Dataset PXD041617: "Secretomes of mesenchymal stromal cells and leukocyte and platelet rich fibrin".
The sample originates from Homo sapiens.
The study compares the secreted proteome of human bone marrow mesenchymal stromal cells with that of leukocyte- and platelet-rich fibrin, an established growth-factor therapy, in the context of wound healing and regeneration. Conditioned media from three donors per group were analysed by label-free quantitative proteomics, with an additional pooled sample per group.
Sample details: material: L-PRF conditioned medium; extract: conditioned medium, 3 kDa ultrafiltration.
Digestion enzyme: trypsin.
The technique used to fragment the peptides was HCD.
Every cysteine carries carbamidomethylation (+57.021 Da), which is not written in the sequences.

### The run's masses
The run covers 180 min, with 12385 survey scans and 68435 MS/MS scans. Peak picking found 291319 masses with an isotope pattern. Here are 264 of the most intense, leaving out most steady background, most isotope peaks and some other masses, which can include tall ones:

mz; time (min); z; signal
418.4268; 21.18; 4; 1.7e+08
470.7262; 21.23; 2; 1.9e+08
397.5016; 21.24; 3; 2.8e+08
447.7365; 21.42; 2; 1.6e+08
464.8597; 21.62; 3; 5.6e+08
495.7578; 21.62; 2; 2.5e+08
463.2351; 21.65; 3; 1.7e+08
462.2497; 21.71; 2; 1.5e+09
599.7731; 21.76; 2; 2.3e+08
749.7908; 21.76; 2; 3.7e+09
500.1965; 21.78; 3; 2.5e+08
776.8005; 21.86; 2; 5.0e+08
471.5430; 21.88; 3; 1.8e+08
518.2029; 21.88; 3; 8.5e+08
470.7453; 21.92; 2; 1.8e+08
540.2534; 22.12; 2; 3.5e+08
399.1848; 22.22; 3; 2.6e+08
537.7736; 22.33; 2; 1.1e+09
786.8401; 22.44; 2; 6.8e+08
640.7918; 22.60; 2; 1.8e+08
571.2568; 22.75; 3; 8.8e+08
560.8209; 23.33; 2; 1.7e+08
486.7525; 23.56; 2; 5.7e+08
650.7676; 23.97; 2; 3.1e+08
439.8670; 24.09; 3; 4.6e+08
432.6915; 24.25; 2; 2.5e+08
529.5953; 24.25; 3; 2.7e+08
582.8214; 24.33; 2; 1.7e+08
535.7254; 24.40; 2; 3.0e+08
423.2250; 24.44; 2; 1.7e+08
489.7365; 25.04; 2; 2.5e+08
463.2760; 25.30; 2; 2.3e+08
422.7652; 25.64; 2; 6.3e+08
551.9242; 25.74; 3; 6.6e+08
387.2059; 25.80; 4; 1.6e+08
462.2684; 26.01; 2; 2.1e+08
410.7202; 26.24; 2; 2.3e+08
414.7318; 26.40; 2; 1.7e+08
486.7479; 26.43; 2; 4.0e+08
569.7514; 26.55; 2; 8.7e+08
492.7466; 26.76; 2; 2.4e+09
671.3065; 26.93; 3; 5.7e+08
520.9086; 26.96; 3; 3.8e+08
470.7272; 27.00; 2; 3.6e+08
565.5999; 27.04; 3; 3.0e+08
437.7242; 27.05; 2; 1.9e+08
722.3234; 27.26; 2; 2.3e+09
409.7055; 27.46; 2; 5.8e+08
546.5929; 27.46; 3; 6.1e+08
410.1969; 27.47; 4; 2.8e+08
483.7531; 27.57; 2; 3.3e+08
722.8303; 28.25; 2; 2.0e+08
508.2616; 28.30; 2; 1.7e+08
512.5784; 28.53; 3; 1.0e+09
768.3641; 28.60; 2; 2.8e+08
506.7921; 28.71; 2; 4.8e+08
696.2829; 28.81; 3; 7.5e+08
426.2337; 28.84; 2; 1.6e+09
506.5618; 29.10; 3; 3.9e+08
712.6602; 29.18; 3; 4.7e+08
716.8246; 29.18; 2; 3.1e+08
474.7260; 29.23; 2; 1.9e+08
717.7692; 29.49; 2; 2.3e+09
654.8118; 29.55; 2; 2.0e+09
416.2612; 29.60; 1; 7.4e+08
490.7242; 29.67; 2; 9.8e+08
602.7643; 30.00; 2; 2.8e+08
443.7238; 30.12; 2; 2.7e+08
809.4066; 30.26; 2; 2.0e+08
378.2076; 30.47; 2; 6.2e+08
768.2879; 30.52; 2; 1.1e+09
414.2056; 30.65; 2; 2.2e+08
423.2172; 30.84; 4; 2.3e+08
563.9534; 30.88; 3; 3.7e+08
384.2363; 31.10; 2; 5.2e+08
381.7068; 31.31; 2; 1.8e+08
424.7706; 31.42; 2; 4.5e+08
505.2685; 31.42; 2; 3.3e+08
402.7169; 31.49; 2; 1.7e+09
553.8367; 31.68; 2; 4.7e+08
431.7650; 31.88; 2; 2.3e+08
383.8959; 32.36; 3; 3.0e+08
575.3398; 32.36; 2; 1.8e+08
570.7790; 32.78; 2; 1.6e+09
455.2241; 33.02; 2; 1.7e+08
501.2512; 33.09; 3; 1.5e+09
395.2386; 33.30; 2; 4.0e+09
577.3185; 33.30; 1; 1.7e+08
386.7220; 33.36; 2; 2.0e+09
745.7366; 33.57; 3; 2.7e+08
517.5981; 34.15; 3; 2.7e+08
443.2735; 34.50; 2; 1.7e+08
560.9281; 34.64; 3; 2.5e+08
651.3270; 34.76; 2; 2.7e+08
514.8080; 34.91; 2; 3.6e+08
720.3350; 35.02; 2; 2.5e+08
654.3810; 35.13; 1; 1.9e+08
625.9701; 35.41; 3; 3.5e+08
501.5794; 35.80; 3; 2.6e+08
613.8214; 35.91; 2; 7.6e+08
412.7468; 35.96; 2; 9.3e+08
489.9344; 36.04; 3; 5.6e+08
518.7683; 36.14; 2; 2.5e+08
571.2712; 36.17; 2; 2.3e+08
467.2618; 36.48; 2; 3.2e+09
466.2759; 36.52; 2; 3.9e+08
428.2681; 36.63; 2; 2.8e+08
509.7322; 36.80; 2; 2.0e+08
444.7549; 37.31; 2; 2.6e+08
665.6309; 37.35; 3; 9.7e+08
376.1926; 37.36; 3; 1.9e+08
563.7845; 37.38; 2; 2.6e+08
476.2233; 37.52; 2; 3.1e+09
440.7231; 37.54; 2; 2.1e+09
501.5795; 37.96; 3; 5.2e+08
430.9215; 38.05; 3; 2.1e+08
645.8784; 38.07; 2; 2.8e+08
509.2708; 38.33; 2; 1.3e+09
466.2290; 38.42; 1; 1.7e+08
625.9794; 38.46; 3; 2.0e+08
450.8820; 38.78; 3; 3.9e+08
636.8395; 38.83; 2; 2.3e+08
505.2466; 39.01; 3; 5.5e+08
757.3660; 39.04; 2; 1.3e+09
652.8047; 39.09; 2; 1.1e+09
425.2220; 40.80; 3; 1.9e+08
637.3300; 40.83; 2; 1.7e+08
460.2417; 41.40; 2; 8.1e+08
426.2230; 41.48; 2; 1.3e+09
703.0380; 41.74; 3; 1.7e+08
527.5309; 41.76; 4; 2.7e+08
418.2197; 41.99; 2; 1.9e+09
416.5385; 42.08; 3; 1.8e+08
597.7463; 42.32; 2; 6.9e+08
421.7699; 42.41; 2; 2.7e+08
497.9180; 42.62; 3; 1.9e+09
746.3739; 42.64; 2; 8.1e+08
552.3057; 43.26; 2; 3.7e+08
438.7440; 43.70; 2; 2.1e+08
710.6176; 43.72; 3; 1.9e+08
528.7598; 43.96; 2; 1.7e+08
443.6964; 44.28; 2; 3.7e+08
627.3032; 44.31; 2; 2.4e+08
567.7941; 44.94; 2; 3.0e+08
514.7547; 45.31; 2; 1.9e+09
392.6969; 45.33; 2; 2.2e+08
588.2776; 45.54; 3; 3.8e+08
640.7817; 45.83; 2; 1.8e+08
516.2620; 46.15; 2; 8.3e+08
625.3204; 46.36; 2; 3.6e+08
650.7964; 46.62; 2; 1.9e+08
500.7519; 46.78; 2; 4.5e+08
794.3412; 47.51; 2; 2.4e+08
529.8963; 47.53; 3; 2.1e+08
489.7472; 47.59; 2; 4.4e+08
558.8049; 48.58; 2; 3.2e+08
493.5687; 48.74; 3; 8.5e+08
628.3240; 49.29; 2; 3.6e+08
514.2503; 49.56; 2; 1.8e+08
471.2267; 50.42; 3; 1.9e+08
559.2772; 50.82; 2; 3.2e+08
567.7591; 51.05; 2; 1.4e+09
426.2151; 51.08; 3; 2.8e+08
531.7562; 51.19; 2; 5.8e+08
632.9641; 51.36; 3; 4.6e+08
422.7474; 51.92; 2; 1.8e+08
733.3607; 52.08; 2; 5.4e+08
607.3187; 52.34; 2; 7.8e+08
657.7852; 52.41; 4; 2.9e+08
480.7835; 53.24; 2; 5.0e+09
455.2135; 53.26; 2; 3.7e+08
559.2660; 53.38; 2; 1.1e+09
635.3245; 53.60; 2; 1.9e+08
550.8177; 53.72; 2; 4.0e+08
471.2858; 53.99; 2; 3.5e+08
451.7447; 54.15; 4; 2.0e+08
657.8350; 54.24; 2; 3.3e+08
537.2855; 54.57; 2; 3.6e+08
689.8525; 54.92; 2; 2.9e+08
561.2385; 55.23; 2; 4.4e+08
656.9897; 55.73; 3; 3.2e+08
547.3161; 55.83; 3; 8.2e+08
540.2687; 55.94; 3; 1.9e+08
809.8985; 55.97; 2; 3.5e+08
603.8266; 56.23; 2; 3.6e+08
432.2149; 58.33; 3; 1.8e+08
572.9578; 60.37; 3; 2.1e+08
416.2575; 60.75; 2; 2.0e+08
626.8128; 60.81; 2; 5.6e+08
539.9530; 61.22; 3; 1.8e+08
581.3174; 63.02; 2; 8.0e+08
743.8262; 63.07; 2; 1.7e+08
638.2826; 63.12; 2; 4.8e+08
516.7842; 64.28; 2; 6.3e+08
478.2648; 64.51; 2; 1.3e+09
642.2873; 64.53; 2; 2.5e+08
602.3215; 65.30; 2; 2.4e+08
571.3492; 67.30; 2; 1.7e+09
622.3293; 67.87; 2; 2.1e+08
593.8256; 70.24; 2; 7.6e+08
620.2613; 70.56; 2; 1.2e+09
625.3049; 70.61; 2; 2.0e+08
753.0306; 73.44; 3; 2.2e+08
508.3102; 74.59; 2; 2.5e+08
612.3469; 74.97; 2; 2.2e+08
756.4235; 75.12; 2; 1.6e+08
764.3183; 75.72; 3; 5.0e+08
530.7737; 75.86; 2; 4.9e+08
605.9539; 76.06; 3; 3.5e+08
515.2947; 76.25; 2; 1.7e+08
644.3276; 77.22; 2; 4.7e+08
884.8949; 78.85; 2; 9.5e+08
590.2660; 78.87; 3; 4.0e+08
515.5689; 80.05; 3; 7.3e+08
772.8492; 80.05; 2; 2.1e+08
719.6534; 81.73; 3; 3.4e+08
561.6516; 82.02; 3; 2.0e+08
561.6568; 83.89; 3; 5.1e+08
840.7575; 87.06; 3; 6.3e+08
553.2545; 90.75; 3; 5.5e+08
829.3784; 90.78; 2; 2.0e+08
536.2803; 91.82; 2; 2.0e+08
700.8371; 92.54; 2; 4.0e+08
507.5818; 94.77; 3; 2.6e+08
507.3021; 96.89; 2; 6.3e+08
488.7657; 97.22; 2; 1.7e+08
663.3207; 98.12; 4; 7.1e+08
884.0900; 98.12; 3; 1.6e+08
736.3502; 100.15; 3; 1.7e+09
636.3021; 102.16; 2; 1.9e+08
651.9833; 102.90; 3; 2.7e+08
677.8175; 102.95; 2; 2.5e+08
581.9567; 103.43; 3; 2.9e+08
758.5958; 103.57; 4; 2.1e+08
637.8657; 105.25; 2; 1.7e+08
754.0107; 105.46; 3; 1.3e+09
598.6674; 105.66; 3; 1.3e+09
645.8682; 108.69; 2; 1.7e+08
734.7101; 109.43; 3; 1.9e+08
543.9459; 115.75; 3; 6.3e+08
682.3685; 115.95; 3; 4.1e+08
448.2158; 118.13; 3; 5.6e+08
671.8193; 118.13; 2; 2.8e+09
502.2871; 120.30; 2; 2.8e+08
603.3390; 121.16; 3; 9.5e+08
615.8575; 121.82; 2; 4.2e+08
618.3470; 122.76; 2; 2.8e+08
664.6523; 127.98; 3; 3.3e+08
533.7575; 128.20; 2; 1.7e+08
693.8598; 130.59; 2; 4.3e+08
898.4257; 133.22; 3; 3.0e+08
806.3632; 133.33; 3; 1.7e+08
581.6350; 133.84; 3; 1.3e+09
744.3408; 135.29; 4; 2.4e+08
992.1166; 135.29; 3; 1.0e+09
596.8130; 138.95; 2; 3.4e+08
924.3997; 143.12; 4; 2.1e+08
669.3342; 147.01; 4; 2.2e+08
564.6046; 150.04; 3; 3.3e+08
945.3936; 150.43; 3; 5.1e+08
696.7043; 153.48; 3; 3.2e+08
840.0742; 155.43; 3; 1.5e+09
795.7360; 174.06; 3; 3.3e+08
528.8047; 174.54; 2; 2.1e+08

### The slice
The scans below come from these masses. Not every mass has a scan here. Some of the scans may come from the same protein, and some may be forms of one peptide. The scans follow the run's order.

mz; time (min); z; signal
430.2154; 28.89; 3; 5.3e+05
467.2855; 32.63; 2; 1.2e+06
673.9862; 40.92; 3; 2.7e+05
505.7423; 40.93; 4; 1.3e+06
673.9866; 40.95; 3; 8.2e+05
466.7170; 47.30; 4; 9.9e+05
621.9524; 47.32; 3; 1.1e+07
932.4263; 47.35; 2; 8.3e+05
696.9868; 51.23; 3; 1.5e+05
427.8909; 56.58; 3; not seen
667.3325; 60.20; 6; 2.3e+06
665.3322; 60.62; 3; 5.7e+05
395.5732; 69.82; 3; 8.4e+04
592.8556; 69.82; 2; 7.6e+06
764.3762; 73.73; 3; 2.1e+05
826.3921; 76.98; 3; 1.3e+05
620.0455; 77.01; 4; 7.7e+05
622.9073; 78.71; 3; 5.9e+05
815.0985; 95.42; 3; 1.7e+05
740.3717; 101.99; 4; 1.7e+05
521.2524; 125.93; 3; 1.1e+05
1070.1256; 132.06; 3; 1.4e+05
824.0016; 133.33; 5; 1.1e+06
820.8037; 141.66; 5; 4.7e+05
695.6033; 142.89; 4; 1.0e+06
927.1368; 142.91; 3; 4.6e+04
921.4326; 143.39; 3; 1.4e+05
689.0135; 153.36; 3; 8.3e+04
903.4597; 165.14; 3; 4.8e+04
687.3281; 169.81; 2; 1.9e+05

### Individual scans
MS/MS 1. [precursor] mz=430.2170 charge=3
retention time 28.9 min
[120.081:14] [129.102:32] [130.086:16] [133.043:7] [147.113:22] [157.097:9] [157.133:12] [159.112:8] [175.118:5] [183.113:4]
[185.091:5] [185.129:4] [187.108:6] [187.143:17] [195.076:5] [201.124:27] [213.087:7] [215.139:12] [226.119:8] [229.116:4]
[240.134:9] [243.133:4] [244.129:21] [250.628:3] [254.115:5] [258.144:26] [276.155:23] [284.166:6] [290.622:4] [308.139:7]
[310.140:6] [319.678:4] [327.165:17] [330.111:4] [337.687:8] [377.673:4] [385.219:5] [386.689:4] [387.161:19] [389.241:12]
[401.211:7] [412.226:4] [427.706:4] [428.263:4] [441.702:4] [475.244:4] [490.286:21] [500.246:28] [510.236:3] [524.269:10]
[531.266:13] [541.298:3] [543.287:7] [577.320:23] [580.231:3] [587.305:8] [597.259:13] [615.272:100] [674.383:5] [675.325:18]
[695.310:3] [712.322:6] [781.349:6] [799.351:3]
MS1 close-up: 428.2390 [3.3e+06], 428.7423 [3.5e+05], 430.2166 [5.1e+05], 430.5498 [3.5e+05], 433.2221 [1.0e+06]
Ranked matches:
* DLRDDPSTIEK (99%)
Labelled peaks:
y1	147.11
y2	276.16
y3	389.24
y4	490.29
y5	577.32
y6	674.38
y6 2+	337.69
y10 2+	587.31
b2	229.12
b3	385.22
b4	500.25
b4 2+	250.63
b5	615.27
b5 2+	308.14
b6	712.32
b7	799.35
y1-H2O	129.10
y1-NH3	130.09
y2-H2O	258.14
y7-NH3 2+	386.69
b5-H2O	597.26
b6-NH3	695.31
b7-H2O	781.35
b8-H2O 2+	441.70
a2	201.12
int(PS-CO)	157.10
int(PS)	185.09
int(TI-CO)	187.14
int(DP)	213.09
int(TI)	215.14
int(IE)	243.13
int(RDD)	387.16

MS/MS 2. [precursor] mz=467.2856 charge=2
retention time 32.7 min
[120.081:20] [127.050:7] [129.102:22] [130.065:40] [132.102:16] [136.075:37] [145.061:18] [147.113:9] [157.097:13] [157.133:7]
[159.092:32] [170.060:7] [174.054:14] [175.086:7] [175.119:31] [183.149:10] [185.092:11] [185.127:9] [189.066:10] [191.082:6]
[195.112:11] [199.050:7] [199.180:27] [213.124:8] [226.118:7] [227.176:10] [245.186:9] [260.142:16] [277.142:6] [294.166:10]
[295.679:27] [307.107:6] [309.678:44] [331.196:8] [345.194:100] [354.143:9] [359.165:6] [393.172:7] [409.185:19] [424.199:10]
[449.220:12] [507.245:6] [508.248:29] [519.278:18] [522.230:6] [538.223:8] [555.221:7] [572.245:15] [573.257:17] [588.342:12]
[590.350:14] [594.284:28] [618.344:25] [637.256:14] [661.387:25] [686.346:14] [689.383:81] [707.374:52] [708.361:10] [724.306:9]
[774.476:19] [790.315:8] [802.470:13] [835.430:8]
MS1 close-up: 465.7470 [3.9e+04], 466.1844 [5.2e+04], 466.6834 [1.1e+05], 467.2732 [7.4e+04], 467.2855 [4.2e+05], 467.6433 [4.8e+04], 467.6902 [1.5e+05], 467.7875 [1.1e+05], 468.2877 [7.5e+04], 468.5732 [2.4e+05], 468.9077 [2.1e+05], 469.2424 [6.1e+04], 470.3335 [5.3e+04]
Ranked matches:
* HRPQVAII (95%)
Labelled peaks:
y1	132.10
y2	245.19
b2	294.17
b4	519.28
b4 2+	260.14
b5	618.34
b5 2+	309.68
b6	689.38
b6 2+	345.19
b7	802.47
y2-H2O	227.18
b2-NH3	277.14
a5	590.35
a6	661.39
a7	774.48

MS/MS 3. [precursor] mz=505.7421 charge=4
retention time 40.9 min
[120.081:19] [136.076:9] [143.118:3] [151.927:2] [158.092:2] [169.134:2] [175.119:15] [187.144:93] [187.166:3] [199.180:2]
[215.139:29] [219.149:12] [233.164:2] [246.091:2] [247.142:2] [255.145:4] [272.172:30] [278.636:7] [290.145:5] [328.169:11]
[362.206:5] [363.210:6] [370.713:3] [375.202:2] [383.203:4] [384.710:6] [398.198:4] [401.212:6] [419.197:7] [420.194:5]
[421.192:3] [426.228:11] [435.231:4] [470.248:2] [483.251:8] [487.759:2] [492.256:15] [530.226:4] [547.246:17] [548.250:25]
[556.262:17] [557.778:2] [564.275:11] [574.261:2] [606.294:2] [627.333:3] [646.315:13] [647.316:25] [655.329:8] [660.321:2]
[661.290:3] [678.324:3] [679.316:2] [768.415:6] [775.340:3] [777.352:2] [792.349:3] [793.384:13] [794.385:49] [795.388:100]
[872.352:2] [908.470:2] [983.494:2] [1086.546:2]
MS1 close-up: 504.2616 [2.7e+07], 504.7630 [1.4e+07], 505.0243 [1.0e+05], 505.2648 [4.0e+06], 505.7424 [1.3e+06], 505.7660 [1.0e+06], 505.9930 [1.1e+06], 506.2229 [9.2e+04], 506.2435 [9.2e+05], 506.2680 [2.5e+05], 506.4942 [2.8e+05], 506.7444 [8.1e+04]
Ranked matches:
* RFDHVITNMNNNYEPR (99%)
Labelled peaks:
y1	175.12
y2	272.17
y3	401.21
y4	564.28
y5	678.32
y6	792.35
b3	419.20
b4	556.26
b4 2+	278.64
b5	655.33
b5 2+	328.17
b6	768.42
b6 2+	384.71
b7 2+	435.23
b8	983.49
b8 2+	492.26
b9 2+	557.78
y1-NH3	158.09
y2-NH3	255.15
y3-H2O	383.20
y4-NH3	547.25
y5-H2O	660.32
y5-NH3	661.29
y6-NH3	775.34
b7-H2O 2+	426.23
b8-H2O 2+	483.25
b10-NH3 2+	606.29
a5	627.33
imm. F	120.08
imm. Y	136.08

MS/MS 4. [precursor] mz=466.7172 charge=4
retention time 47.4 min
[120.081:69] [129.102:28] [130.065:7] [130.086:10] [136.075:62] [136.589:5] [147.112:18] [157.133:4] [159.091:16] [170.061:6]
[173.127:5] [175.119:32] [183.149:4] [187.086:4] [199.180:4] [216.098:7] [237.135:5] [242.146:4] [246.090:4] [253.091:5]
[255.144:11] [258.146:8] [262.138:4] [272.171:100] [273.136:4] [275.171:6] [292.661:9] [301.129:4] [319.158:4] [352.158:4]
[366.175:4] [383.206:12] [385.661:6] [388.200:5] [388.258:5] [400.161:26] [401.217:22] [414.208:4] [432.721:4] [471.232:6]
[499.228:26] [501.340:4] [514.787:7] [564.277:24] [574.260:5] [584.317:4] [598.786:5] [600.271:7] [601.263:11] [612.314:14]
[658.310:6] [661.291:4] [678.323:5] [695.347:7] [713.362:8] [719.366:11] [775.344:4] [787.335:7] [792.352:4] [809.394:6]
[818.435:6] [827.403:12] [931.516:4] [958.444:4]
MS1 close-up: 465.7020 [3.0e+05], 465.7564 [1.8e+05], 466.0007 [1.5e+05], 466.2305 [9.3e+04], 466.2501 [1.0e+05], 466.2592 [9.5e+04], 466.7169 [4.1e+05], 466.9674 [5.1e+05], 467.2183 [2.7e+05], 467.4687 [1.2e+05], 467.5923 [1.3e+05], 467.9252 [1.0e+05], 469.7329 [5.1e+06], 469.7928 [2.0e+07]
Against scan 3, the neutral mass is about 156.10 Da lighter. Shared peaks include scan 3's y1, y2, y3, y4 and y5. Shifted by that mass, divided by the ion's charge: scan 3's b4 to 400.16 (b3 here), b5 to 499.23 (b4 here), b6 to 612.31 (b5 here), b8 to 827.40 (b7 here), b8 2+ to 414.21 (b7 2+ here).
Ranked matches:
* FDHVITNMNNNYEPR (99%)
Labelled peaks:
y1	175.12
y2	272.17
y2 2+	136.59
y3	401.22
y4	564.28
y5	678.32
b3	400.16
b4	499.23
b5	612.31
b6	713.36
b7	827.40
b7 2+	414.21
b8	958.44
y2-NH3	255.14
y3-H2O	383.21
y5-NH3	661.29
b6-H2O	695.35
b7-H2O	809.39
a4	471.23
a5	584.32
int(TN)	216.10
int(HV)	237.14
int(NM)	246.09
int(DH)	253.09
imm. F	120.08
imm. Y	136.08

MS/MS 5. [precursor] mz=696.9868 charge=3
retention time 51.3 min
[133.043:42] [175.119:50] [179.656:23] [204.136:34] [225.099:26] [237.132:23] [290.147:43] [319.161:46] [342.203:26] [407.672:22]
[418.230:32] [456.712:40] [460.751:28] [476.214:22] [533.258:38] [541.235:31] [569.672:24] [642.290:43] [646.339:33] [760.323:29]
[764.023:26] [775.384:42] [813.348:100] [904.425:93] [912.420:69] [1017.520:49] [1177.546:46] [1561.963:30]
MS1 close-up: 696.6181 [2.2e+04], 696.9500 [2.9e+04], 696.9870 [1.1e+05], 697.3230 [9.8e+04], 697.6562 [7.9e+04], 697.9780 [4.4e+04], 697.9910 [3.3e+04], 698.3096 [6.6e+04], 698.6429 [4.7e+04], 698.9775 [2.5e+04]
Ranked matches:
* SHSASATGNVCIEEIDVDGK (99%)
Labelled peaks:
y2	204.14
y3	319.16
y4	418.23
y5	533.26
y6	646.34
y7	775.38
y8	904.43
y9	1017.52
y10	1177.55
b2	225.10
b6	541.24
b7	642.29
b9	813.35
b10	912.42
b10 2+	456.71
imm. C(cam)	133.04

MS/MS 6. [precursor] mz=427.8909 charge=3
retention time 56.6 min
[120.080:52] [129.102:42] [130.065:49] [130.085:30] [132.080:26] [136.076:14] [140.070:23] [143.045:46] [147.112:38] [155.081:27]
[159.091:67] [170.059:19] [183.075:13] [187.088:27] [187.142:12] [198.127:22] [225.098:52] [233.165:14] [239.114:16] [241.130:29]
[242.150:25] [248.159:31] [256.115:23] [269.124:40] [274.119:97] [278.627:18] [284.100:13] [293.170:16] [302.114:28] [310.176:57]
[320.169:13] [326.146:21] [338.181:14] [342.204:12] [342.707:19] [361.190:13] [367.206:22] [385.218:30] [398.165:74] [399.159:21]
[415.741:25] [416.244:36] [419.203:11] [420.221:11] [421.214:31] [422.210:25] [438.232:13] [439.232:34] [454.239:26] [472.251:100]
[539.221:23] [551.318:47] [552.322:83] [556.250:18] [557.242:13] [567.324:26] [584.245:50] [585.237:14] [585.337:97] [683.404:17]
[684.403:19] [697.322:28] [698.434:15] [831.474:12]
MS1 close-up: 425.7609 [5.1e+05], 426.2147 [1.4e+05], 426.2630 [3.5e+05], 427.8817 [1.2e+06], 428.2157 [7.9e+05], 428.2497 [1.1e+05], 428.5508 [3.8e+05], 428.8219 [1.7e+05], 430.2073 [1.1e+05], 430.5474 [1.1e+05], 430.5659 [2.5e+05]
Ranked matches:
* NT(-18.01)AEWLLSHTK (45%)
* NTAE(-18.01)WLLSHTK (40%)
Labelled peaks, assuming the first:
y1	147.11
y2	248.16
y3	385.22
y4	472.25
y5	585.34
y5 2+	293.17
b3	269.12
b4	398.17
b5	584.25
b6	697.32
y1-H2O	129.10
y1-NH3	130.09
y3-H2O	367.21
y4-H2O	454.24
y5-H2O	567.32
a3	241.13
a5	556.25
precursor-NH3 3+	422.21
int(LSH-H2O)	320.17
int(SHT)	326.15
int(LSH)	338.18
imm. W	159.09

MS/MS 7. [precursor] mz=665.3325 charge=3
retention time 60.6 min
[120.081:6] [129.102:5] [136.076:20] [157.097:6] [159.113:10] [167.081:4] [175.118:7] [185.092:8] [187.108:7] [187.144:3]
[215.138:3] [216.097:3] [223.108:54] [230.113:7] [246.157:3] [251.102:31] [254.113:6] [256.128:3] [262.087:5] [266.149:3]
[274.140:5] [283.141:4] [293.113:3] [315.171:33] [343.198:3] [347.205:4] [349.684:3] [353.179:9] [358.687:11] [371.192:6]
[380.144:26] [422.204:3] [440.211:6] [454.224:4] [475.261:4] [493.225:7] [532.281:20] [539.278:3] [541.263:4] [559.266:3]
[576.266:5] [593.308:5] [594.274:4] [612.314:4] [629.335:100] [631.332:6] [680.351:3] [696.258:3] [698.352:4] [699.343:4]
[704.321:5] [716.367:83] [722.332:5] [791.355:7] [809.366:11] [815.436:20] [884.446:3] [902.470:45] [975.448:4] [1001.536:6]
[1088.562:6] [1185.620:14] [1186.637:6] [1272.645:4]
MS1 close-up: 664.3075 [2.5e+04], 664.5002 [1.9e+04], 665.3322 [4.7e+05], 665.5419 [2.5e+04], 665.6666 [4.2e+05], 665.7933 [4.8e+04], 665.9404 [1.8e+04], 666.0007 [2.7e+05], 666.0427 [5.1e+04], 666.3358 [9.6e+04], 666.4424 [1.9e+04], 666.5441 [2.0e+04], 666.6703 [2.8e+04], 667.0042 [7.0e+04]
Ranked matches:
* SYELTQSPSVSVSPGQTAR (60%)
* SYELTQPSSVSVSPGQTAR (15%)
Labelled peaks, assuming the first:
y1	175.12
y2	246.16
y3	347.21
y4	475.26
y5	532.28
y6	629.34
y6 2+	315.17
y7	716.37
y7 2+	358.69
y8	815.44
y9	902.47
y10	1001.54
y11	1088.56
y12	1185.62
y12 2+	593.31
y13	1272.65
b2	251.10
b3	380.14
b4	493.23
b5	594.27
b6	722.33
b7	809.37
y6-NH3	612.31
y7-H2O	698.35
y7-NH3	699.34
y7-H2O 2+	349.68
y9-H2O	884.45
b5-H2O	576.27
b6-H2O	704.32
b7-H2O	791.36
b9-H2O	975.45
a2	223.11
int(SP-CO)	157.10
int(SV-CO)	159.11
int(SP-H2O)	167.08
int(SP)	185.09
int(SV)	187.11
int(LT-CO)	187.14
int(LT)	215.14
int(QS)	216.10
int(TQ)	230.11
int(SVS-H2O)	256.13
int(SVS)	274.14
int(PGQ)	283.14
int(YE)	293.11
int(LTQ)	343.20
int(SPSV)	371.19
imm. Y	136.08

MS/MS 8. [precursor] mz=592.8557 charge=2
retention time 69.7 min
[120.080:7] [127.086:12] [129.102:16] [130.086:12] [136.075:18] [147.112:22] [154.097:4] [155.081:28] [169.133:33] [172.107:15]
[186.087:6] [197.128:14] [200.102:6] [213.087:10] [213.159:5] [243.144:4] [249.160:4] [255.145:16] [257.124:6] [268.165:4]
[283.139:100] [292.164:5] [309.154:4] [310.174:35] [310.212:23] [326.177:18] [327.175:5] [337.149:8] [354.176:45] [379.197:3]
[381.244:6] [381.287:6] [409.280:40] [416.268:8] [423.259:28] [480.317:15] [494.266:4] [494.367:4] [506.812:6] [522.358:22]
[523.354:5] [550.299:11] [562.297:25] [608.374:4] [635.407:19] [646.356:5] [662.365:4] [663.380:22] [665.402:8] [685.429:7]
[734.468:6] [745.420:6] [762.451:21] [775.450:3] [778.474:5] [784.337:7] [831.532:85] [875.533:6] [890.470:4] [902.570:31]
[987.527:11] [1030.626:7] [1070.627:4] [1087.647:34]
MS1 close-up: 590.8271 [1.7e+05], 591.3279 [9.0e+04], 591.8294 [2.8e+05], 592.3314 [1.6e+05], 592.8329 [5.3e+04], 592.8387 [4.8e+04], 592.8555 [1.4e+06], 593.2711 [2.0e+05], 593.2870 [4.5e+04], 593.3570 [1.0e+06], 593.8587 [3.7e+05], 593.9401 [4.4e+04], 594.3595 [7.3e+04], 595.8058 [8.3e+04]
Ranked matches:
* PGQAPVLVIYK (99%)
Labelled peaks:
y1	147.11
y2	310.17
y3	423.26
y5	635.41
y7	831.53
y7 2+	416.27
y8	902.57
y9	1030.63
y10	1087.65
b2	155.08
b3	283.14
b4	354.18
b6	550.30
b7	663.38
b8	762.45
b9	875.53
y1-H2O	129.10
y1-NH3	130.09
y2-H2O	292.16
y10-NH3	1070.63
b4-NH3	337.15
b7-NH3	646.36
b8-NH3	745.42
a2	127.09
a3	255.15
int(PV-CO)	169.13
int(QA-CO)	172.11
int(GQ)	186.09
int(PV)	197.13
int(QA)	200.10
int(VL)	213.16
int(GQA)	257.12
int(APV)	268.17
int(PVL)	310.21
int(PVLV)	409.28
int(PVLVIY)	685.43
imm. Y	136.08

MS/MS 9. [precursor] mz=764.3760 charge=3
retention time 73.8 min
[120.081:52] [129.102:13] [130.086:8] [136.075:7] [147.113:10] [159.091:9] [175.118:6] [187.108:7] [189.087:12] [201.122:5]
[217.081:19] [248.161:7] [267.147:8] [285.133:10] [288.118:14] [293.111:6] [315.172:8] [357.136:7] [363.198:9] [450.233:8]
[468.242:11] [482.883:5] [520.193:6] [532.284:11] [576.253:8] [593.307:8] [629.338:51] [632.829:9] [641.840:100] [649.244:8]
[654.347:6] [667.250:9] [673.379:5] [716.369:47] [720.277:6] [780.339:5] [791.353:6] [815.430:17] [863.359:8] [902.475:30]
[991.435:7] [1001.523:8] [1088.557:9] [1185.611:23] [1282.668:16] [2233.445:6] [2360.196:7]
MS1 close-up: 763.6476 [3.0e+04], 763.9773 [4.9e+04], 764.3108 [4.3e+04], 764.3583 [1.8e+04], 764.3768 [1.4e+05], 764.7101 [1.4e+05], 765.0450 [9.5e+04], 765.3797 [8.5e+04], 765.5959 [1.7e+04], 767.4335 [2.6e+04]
Ranked matches:
* SEASYELTQPPSVSVSPGQTAR (99%)
Labelled peaks:
y1	175.12
y5	532.28
y6	629.34
y6 2+	315.17
y7	716.37
y8	815.43
y9	902.48
y10	1001.52
y11	1088.56
y12	1185.61
y12 2+	593.31
y13	1282.67
y13 2+	641.84
b2	217.08
b3	288.12
b6	667.25
b7	780.34
y13-H2O 2+	632.83
b4-H2O	357.14
b6-H2O	649.24
b9-H2O	991.44
a2	189.09
int(SV)	187.11
int(YE)	293.11
int(PPSVS)	468.24
imm. Y	136.08

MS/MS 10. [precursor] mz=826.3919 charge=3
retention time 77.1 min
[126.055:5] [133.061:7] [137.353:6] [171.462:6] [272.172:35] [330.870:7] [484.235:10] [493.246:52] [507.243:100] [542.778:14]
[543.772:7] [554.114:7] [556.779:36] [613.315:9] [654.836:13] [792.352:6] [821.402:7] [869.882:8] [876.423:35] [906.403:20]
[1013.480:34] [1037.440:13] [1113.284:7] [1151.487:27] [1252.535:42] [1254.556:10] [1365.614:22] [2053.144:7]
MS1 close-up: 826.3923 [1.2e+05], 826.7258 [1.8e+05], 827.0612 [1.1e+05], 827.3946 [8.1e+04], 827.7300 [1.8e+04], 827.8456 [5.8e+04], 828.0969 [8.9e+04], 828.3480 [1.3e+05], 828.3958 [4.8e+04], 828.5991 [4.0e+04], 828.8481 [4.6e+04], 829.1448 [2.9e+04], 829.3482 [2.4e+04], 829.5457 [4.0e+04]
Against scan 3, this peptide measures about 457.21 Da heavier. Shared peaks include that scan's y2 and y6. Shifted by that mass, divided by the ion's charge: scan 3's b3 to 876.42 (b7 here), b4 to 1013.48 (b8 here), b4 2+ to 507.24 (b8 2+ here), b5 2+ to 556.78 (b9 2+ here), b6 2+ to 613.32 (b10 2+ here).
Ranked matches:
* DQTIRFDHVITNMNNNYEPR (90%)
Labelled peaks:
y2	272.17
y6	792.35
y7	906.40
y8	1037.44
y9	1151.49
y10	1252.54
y11	1365.61
b7	876.42
b8	1013.48
b8 2+	507.24
b9 2+	556.78
b10 2+	613.32
b11-H2O 2+	654.84

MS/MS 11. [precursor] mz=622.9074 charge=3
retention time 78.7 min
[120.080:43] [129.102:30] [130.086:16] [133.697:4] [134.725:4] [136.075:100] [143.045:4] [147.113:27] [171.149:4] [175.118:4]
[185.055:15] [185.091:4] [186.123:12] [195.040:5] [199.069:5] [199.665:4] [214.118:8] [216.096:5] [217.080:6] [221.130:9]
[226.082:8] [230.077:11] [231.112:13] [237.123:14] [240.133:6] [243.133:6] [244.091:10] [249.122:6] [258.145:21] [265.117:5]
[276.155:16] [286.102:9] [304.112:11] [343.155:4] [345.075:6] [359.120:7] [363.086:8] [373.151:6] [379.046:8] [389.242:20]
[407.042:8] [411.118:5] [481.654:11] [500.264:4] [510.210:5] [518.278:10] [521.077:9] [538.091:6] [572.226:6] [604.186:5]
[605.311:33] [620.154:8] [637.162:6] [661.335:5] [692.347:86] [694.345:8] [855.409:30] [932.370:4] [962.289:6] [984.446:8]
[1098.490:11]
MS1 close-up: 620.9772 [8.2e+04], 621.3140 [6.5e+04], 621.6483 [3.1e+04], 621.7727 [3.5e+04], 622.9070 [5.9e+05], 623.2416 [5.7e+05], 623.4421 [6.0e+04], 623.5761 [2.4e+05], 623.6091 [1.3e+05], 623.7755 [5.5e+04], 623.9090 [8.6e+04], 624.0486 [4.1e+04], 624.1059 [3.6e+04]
Ranked matches: unidentified

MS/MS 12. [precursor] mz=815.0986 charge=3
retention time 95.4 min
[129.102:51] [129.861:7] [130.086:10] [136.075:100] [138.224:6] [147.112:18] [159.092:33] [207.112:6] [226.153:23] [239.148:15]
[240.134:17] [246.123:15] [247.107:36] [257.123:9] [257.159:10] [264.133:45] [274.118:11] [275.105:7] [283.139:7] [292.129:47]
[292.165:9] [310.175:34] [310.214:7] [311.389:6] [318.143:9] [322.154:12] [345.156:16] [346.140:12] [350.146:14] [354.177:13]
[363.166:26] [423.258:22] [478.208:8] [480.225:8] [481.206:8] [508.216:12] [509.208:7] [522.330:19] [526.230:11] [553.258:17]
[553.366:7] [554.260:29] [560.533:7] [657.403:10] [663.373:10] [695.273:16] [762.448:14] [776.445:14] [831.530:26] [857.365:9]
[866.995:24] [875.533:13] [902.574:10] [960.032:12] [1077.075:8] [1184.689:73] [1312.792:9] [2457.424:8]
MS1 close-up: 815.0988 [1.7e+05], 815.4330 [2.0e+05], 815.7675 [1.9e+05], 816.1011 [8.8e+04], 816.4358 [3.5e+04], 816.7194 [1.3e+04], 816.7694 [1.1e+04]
Compared with scan 8, the neutral mass is about 1258.58 Da heavier. Recurring here: scan 8's y1, y2, y3, y7 and y8.
Ranked matches:
* QYAYWYQQKPGQAPVLVIYK (99%)
Labelled peaks:
y1	147.11
y2	310.18
y3	423.26
y4	522.33
y7	831.53
y8	902.57
y11	1184.69
y12	1312.79
b2	292.13
b3	363.17
b4	526.23
y1-H2O	129.10
y1-NH3	130.09
y2-H2O	292.17
y14-NH3 2+	776.45
b2-H2O	274.12
b2-NH3	275.11
b3-H2O	345.16
b3-NH3	346.14
b4-H2O	508.22
b4-NH3	509.21
b5-NH3	695.27
b6-H2O	857.37
a2	264.13
int(KP)	226.15
int(QQ)	257.12
int(QK)	257.16
int(PGQ)	283.14
int(PVL)	310.21
int(YW-CO)	322.15
int(YW)	350.15
int(PGQA)	354.18
int(WYQ)	478.21
imm. Y	136.08
imm. W	159.09

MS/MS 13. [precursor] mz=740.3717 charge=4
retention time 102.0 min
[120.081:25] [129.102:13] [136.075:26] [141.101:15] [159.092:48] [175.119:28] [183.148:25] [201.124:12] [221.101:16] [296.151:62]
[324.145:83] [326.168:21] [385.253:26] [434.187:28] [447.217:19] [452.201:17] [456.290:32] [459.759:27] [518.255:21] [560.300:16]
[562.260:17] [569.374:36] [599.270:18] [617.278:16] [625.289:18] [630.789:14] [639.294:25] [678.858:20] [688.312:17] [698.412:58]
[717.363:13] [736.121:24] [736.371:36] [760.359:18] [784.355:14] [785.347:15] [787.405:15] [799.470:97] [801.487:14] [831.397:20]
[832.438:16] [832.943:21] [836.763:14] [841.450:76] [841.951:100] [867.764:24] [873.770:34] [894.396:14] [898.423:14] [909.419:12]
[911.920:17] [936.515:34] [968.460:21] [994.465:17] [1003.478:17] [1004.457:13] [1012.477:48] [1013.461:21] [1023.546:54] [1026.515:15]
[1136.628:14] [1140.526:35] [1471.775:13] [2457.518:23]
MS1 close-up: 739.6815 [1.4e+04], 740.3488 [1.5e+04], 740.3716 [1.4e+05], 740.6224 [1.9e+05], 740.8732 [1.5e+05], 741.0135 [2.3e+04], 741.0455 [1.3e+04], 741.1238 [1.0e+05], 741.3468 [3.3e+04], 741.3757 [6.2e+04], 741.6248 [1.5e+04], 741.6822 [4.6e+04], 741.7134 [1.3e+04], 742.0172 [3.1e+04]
Ranked matches:
* HWQFGQLDQHPIDGYLSHTELAPLR (99%)
Labelled peaks:
y1	175.12
y3	385.25
y4	456.29
y5	569.37
y6	698.41
y7	799.47
y8	936.52
y9	1023.55
y10	1136.63
y12 2+	678.86
y13	1471.78
y13 2+	736.37
y15 2+	841.45
y21 3+	787.41
b2	324.15
b3	452.20
b4	599.27
b6	784.36
b8	1012.48
b9	1140.53
b10 2+	639.29
b15 2+	911.92
b16 2+	968.46
y8-H2O 2+	459.76
y15-H2O 2+	832.44
y15-NH3 2+	832.94
b3-H2O	434.19
b8-H2O	994.47
b9-NH3 2+	562.26
b10-NH3 2+	630.79
b17-NH3 2+	1003.48
a2	296.15
precursor-NH3 4+	736.12
int(LS)	201.12
int(PID)	326.17
imm. F	120.08
imm. Y	136.08
imm. W	159.09
y15 2+ isotope	841.95

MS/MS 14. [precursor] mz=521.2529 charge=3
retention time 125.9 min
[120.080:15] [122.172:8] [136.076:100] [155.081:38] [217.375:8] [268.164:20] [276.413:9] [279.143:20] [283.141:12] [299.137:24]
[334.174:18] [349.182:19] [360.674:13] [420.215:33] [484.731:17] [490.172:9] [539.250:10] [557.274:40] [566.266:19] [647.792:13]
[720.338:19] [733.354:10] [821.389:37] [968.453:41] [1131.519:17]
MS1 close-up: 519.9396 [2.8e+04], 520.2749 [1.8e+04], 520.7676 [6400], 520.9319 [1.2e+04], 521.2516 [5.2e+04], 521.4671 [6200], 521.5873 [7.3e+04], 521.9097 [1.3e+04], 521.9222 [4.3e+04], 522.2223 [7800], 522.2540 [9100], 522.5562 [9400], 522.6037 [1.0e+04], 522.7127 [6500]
Ranked matches:
* PGLYYFTYHASSR (99%)
Labelled peaks:
y3	349.18
y4	420.22
y5	557.27
y5 2+	279.14
y6	720.34
y6 2+	360.67
y7	821.39
y8	968.45
y8 2+	484.73
y9	1131.52
y9 2+	566.27
y10 2+	647.79
b2	155.08
b3	268.16
int(GLY)	334.17
imm. F	120.08
imm. Y	136.08

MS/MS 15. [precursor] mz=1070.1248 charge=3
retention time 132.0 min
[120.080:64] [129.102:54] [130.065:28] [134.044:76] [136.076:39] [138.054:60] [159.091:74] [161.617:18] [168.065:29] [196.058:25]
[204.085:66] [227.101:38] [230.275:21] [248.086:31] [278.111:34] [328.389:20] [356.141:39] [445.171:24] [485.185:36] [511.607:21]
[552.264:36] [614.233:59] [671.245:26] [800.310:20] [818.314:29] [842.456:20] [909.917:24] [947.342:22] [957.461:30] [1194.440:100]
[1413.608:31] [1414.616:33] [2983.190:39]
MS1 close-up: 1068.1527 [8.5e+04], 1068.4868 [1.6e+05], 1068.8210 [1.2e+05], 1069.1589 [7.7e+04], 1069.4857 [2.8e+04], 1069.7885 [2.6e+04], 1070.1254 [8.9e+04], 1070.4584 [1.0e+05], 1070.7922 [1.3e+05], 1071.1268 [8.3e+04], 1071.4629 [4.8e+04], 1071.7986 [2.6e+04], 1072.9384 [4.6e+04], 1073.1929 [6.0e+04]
Ranked matches:
* YNKPPEIDITCWDADPVPEEEEGFEGGD (90%)
Labelled peaks:
y1	134.04
y3	248.09
y11	1194.44
b2	278.11
b7	842.46
b8	957.46
b15 2+	909.92
int(PEEE)	485.19
int(PPEID)	552.26
int(PEEEE)	614.23
int(PEEEEG)	671.25
imm. F	120.08
imm. Y	136.08
imm. W	159.09

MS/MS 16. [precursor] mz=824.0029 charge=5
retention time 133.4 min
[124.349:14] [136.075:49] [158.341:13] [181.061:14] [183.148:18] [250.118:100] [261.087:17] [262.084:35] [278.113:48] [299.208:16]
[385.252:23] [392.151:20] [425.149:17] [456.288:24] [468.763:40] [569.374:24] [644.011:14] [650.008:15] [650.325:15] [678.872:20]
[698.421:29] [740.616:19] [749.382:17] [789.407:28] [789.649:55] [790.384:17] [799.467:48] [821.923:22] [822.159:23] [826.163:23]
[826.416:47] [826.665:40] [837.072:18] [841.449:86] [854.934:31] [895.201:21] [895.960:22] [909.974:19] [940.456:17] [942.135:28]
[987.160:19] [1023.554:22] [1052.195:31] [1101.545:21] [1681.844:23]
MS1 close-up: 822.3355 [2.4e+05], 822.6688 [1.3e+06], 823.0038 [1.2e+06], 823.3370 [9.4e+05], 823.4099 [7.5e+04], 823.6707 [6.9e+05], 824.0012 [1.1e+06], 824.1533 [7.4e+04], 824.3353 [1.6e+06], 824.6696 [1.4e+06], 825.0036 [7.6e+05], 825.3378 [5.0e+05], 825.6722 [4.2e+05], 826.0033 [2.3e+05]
Against scan 13, this peptide measures about 1157.52 Da heavier. Shared peaks include that scan's y3, y4, y5, y6, y7, y9, y12 2+ and y15 2+.
Ranked matches:
* NYNM(+15.99)YIFPVHWQFGQLDQHPIDGYLSHTELAPLR (90%)
Labelled peaks:
y3	385.25
y4	456.29
y5	569.37
y6	698.42
y7	799.47
y8 2+	468.76
y9	1023.55
y12 2+	678.87
y15 2+	841.45
y16 2+	909.97
y27 3+	1052.20
b2	278.11
b3	392.15
b2-NH3	261.09
a2	250.12
int(NM(+15.99))	262.08
int(YNM(+15.99))	425.15
imm. Y	136.08

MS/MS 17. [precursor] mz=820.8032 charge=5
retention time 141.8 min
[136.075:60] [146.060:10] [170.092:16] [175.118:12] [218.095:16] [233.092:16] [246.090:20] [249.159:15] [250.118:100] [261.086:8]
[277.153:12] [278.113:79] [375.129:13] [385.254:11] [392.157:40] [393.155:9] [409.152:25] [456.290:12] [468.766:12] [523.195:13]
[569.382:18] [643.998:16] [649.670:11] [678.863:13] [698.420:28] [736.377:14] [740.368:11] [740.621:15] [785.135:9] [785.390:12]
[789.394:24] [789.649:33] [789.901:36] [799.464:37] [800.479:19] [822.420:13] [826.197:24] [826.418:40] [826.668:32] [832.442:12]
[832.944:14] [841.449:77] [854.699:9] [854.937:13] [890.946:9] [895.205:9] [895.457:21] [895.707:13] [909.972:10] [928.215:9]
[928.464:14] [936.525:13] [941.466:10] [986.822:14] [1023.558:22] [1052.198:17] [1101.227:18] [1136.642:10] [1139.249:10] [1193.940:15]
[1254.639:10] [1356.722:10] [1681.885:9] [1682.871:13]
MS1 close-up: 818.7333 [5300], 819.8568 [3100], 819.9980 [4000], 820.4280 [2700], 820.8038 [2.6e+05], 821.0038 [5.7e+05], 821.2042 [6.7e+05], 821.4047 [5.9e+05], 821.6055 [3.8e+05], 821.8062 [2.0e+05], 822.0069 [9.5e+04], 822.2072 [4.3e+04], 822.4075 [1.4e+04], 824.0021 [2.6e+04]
Compared with scan 16, this peptide measures about 16.00 Da lighter. Shared peaks include scan 16's y6, y7, y8 2+, y9, y12 2+, y15 2+, y16 2+ and y27 3+.
Ranked matches:
* NYNMYIFPVHWQFGQLDQHPIDGYLSHTELAPLR (99%)
Labelled peaks:
y1	175.12
y3	385.25
y4	456.29
y5	569.38
y6	698.42
y7	799.46
y8	936.53
y8 2+	468.77
y9	1023.56
y10	1136.64
y12	1356.72
y12 2+	678.86
y13 2+	736.38
y15	1681.89
y15 2+	841.45
y16 2+	909.97
y17 3+	649.67
y25 3+	986.82
y27 3+	1052.20
y28 3+	1101.23
b2	278.11
b3	392.16
b4	523.20
y15-H2O 2+	832.44
y15-NH3 2+	832.94
b2-NH3	261.09
b3-NH3	375.13
a2	250.12
int(NM-CO)	218.10
int(NM)	246.09
int(YI-CO)	249.16
int(YI)	277.15
int(YNM)	409.15
imm. Y	136.08

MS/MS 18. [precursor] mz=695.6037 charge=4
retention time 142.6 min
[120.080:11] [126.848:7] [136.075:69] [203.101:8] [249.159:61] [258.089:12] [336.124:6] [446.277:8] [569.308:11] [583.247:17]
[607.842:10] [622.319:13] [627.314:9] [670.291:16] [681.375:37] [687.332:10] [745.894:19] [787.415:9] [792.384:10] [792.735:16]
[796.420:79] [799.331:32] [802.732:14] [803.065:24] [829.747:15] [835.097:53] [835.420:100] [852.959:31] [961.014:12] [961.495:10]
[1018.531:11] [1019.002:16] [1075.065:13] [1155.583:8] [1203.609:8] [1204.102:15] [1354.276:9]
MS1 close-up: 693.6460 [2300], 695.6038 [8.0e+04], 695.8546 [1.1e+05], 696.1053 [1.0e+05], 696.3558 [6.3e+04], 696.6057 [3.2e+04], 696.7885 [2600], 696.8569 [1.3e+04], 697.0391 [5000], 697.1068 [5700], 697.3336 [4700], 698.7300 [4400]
Ranked matches:
* YIPPCLDSELTEFPLRMRDWLK (99%)
Labelled peaks:
y3	446.28
y9 2+	607.84
y10 2+	681.38
y11 2+	745.89
y12 2+	796.42
y13 2+	852.96
y15 2+	961.01
y16 2+	1018.53
y17 2+	1075.07
y19 2+	1203.61
y19 3+	802.73
y20 3+	835.10
y12-H2O 2+	787.42
a2	249.16
int(PC)	258.09
int(PPCLDS)	670.29
imm. F	120.08
imm. Y	136.08
y19 3+ isotope	803.07
y19 2+ isotope	1204.10

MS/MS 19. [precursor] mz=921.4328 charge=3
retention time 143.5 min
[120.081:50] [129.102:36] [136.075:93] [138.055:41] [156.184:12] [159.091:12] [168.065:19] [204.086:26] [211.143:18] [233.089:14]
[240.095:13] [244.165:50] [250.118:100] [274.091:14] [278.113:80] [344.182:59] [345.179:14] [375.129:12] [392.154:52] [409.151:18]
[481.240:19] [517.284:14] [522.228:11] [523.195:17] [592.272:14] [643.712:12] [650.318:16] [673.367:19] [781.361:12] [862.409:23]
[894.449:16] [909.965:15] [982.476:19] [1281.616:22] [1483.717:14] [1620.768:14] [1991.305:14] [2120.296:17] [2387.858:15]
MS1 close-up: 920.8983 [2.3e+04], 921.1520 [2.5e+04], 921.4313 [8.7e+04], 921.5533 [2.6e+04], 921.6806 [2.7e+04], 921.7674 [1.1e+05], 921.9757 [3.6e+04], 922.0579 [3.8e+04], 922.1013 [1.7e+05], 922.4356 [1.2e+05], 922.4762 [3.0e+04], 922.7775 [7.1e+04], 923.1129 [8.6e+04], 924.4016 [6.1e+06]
Relative to scan 17, this peptide measures about 1337.70 Da lighter. Recurring here: scan 17's b2, b3 and b4. Moved by the same mass: that scan's y15 to 344.18 (y3 here).
Ranked matches:
* NYNMYIFPVHWQFGQLDQHPID (90%)
Labelled peaks:
y3	344.18
y4	481.24
y12	1483.72
y13	1620.77
y16 2+	982.48
b2	278.11
b3	392.15
b4	523.20
y5-NH3	592.27
b3-NH3	375.13
a2	250.12
int(PI)	211.14
int(YNM)	409.15
imm. F	120.08
imm. Y	136.08
imm. W	159.09

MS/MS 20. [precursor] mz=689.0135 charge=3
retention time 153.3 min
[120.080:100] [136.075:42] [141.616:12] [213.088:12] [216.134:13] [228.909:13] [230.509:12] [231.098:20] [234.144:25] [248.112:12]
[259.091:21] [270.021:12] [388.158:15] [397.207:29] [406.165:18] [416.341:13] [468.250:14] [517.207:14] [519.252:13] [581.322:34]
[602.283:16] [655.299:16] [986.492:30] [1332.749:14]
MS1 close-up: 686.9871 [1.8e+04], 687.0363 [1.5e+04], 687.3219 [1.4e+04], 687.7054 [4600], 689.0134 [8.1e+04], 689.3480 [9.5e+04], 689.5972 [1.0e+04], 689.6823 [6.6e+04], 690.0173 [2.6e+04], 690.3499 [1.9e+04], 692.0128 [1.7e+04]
Ranked matches:
* EEFLTAFLQNYQLAYSK (99%)
Labelled peaks:
y2	234.14
y3	397.21
y4	468.25
y5	581.32
y8	986.49
b2	259.09
b3	406.17
b4	519.25
y2-H2O	216.13
b5-H2O	602.28
a2	231.10
imm. F	120.08
imm. Y	136.08

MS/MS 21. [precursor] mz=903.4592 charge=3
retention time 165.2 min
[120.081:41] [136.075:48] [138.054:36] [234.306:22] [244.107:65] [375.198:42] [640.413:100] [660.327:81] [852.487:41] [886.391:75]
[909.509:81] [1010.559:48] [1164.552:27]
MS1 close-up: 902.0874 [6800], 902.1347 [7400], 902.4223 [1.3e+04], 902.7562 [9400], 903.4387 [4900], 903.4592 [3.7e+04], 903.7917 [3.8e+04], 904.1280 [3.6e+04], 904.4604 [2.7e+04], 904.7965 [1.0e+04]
Ranked matches:
* GWVWNQFFVIEEYTGPDPVLVGR (90%)
Labelled peaks:
y6	640.41
y8	852.49
y9	909.51
y10	1010.56
b2	244.11
b9	1164.55
imm. F	120.08
imm. Y	136.08

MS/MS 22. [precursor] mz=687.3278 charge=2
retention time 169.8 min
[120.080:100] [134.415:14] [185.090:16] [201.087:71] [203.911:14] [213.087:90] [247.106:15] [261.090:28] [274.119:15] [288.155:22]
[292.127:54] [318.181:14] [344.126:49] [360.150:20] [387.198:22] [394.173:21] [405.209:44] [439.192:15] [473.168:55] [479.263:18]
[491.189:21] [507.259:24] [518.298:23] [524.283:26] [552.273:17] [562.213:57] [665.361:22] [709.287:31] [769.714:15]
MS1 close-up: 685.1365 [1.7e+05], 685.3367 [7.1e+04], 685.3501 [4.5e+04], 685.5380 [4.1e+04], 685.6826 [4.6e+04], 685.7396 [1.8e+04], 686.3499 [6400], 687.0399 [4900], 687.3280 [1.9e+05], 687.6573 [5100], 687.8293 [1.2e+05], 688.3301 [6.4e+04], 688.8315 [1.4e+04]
Ranked matches:
* FSGFLLFPDMEA (85%)
Labelled peaks:
y5	562.21
y6	709.29
b3	292.13
b4	439.19
b5	552.27
b6	665.36
y2-H2O	201.09
b3-H2O	274.12
a5	524.28
int(PD-CO)	185.09
int(PD)	213.09
int(ME)	261.09
int(GFL)	318.18
int(PDM)	344.13
int(FPD)	360.15
int(SGFL)	405.21
int(PDME)	473.17
int(FPDM)	491.19
imm. F	120.08

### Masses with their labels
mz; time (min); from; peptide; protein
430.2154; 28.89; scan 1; DLRDDPSTIEK; CDC42
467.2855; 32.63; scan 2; HRPQVAII; PNP
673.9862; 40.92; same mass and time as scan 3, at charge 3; RFDHVITNMNNNYEPR; C1QB
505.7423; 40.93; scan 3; RFDHVITNMNNNYEPR; C1QB
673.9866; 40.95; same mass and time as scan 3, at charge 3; RFDHVITNMNNNYEPR; C1QB
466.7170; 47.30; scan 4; FDHVITNMNNNYEPR; C1QB
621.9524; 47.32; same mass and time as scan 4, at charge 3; FDHVITNMNNNYEPR; C1QB
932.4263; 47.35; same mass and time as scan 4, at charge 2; FDHVITNMNNNYEPR; C1QB
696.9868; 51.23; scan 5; SHSASATGNVCIEEIDVDGK; LMNB1
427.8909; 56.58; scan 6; NT(-18.01)AEWLLSHTK (site uncertain); PNP
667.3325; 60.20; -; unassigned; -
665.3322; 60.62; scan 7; SYELTQSPSVSVSPGQTAR (uncertain); -
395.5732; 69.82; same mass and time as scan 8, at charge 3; PGQAPVLVIYK; IGLV3-25 (or a close relative)
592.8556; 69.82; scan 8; PGQAPVLVIYK; IGLV3-25 (or a close relative)
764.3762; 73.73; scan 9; SEASYELTQPPSVSVSPGQTAR; IGLV3-25 (or a close relative)
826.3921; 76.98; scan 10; DQTIRFDHVITNMNNNYEPR; C1QB
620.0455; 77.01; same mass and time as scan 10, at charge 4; DQTIRFDHVITNMNNNYEPR; C1QB
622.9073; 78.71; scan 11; unassigned; -
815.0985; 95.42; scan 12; QYAYWYQQKPGQAPVLVIYK; IGLV3-25
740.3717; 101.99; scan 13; HWQFGQLDQHPIDGYLSHTELAPLR; SPARC
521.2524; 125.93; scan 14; PGLYYFTYHASSR; C1QB
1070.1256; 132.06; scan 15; YNKPPEIDITCWDADPVPEEEEGFEGGD; DBN1
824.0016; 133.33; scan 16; NYNM(+15.99)YIFPVHWQFGQLDQHPIDGYLSHTELAPLR; SPARC
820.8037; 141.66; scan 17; NYNMYIFPVHWQFGQLDQHPIDGYLSHTELAPLR; SPARC
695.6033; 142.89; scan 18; YIPPCLDSELTEFPLRMRDWLK; SPARC
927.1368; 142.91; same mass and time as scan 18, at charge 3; YIPPCLDSELTEFPLRMRDWLK; SPARC
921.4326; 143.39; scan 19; NYNMYIFPVHWQFGQLDQHPID; SPARC
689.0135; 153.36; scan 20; EEFLTAFLQNYQLAYSK; FCGBP
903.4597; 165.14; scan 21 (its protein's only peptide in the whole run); GWVWNQFFVIEEYTGPDPVLVGR; CDH11 (rests on one peptide)
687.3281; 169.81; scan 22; FSGFLLFPDMEA; C1QB

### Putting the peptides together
- Scans 2 and 6: 2 peptides of Purine nucleoside phosphorylase (PNP, P00491). These scans cover residues 12-30 of its 289 residues.
- Scans 3, 4, 10, 14 and 22: 5 peptides of Complement C1q subcomponent subunit B (C1QB, P02746). These scans cover residues 137-156, 165-177 and 242-253 of its 253 residues.
- Scans 8, 9 and 12: 3 peptides of Immunoglobulin lambda variable 3-25 (IGLV3-25, P01717). These scans cover residues 17-38 and 49-68 of its 112 residues. 2 of the peptides could also come from a close relative.
- Scans 13, 16, 17, 18 and 19: 4 peptides of SPARC (SPARC, P09486). These scans cover residues 151-172 and 223-256 of its 303 residues.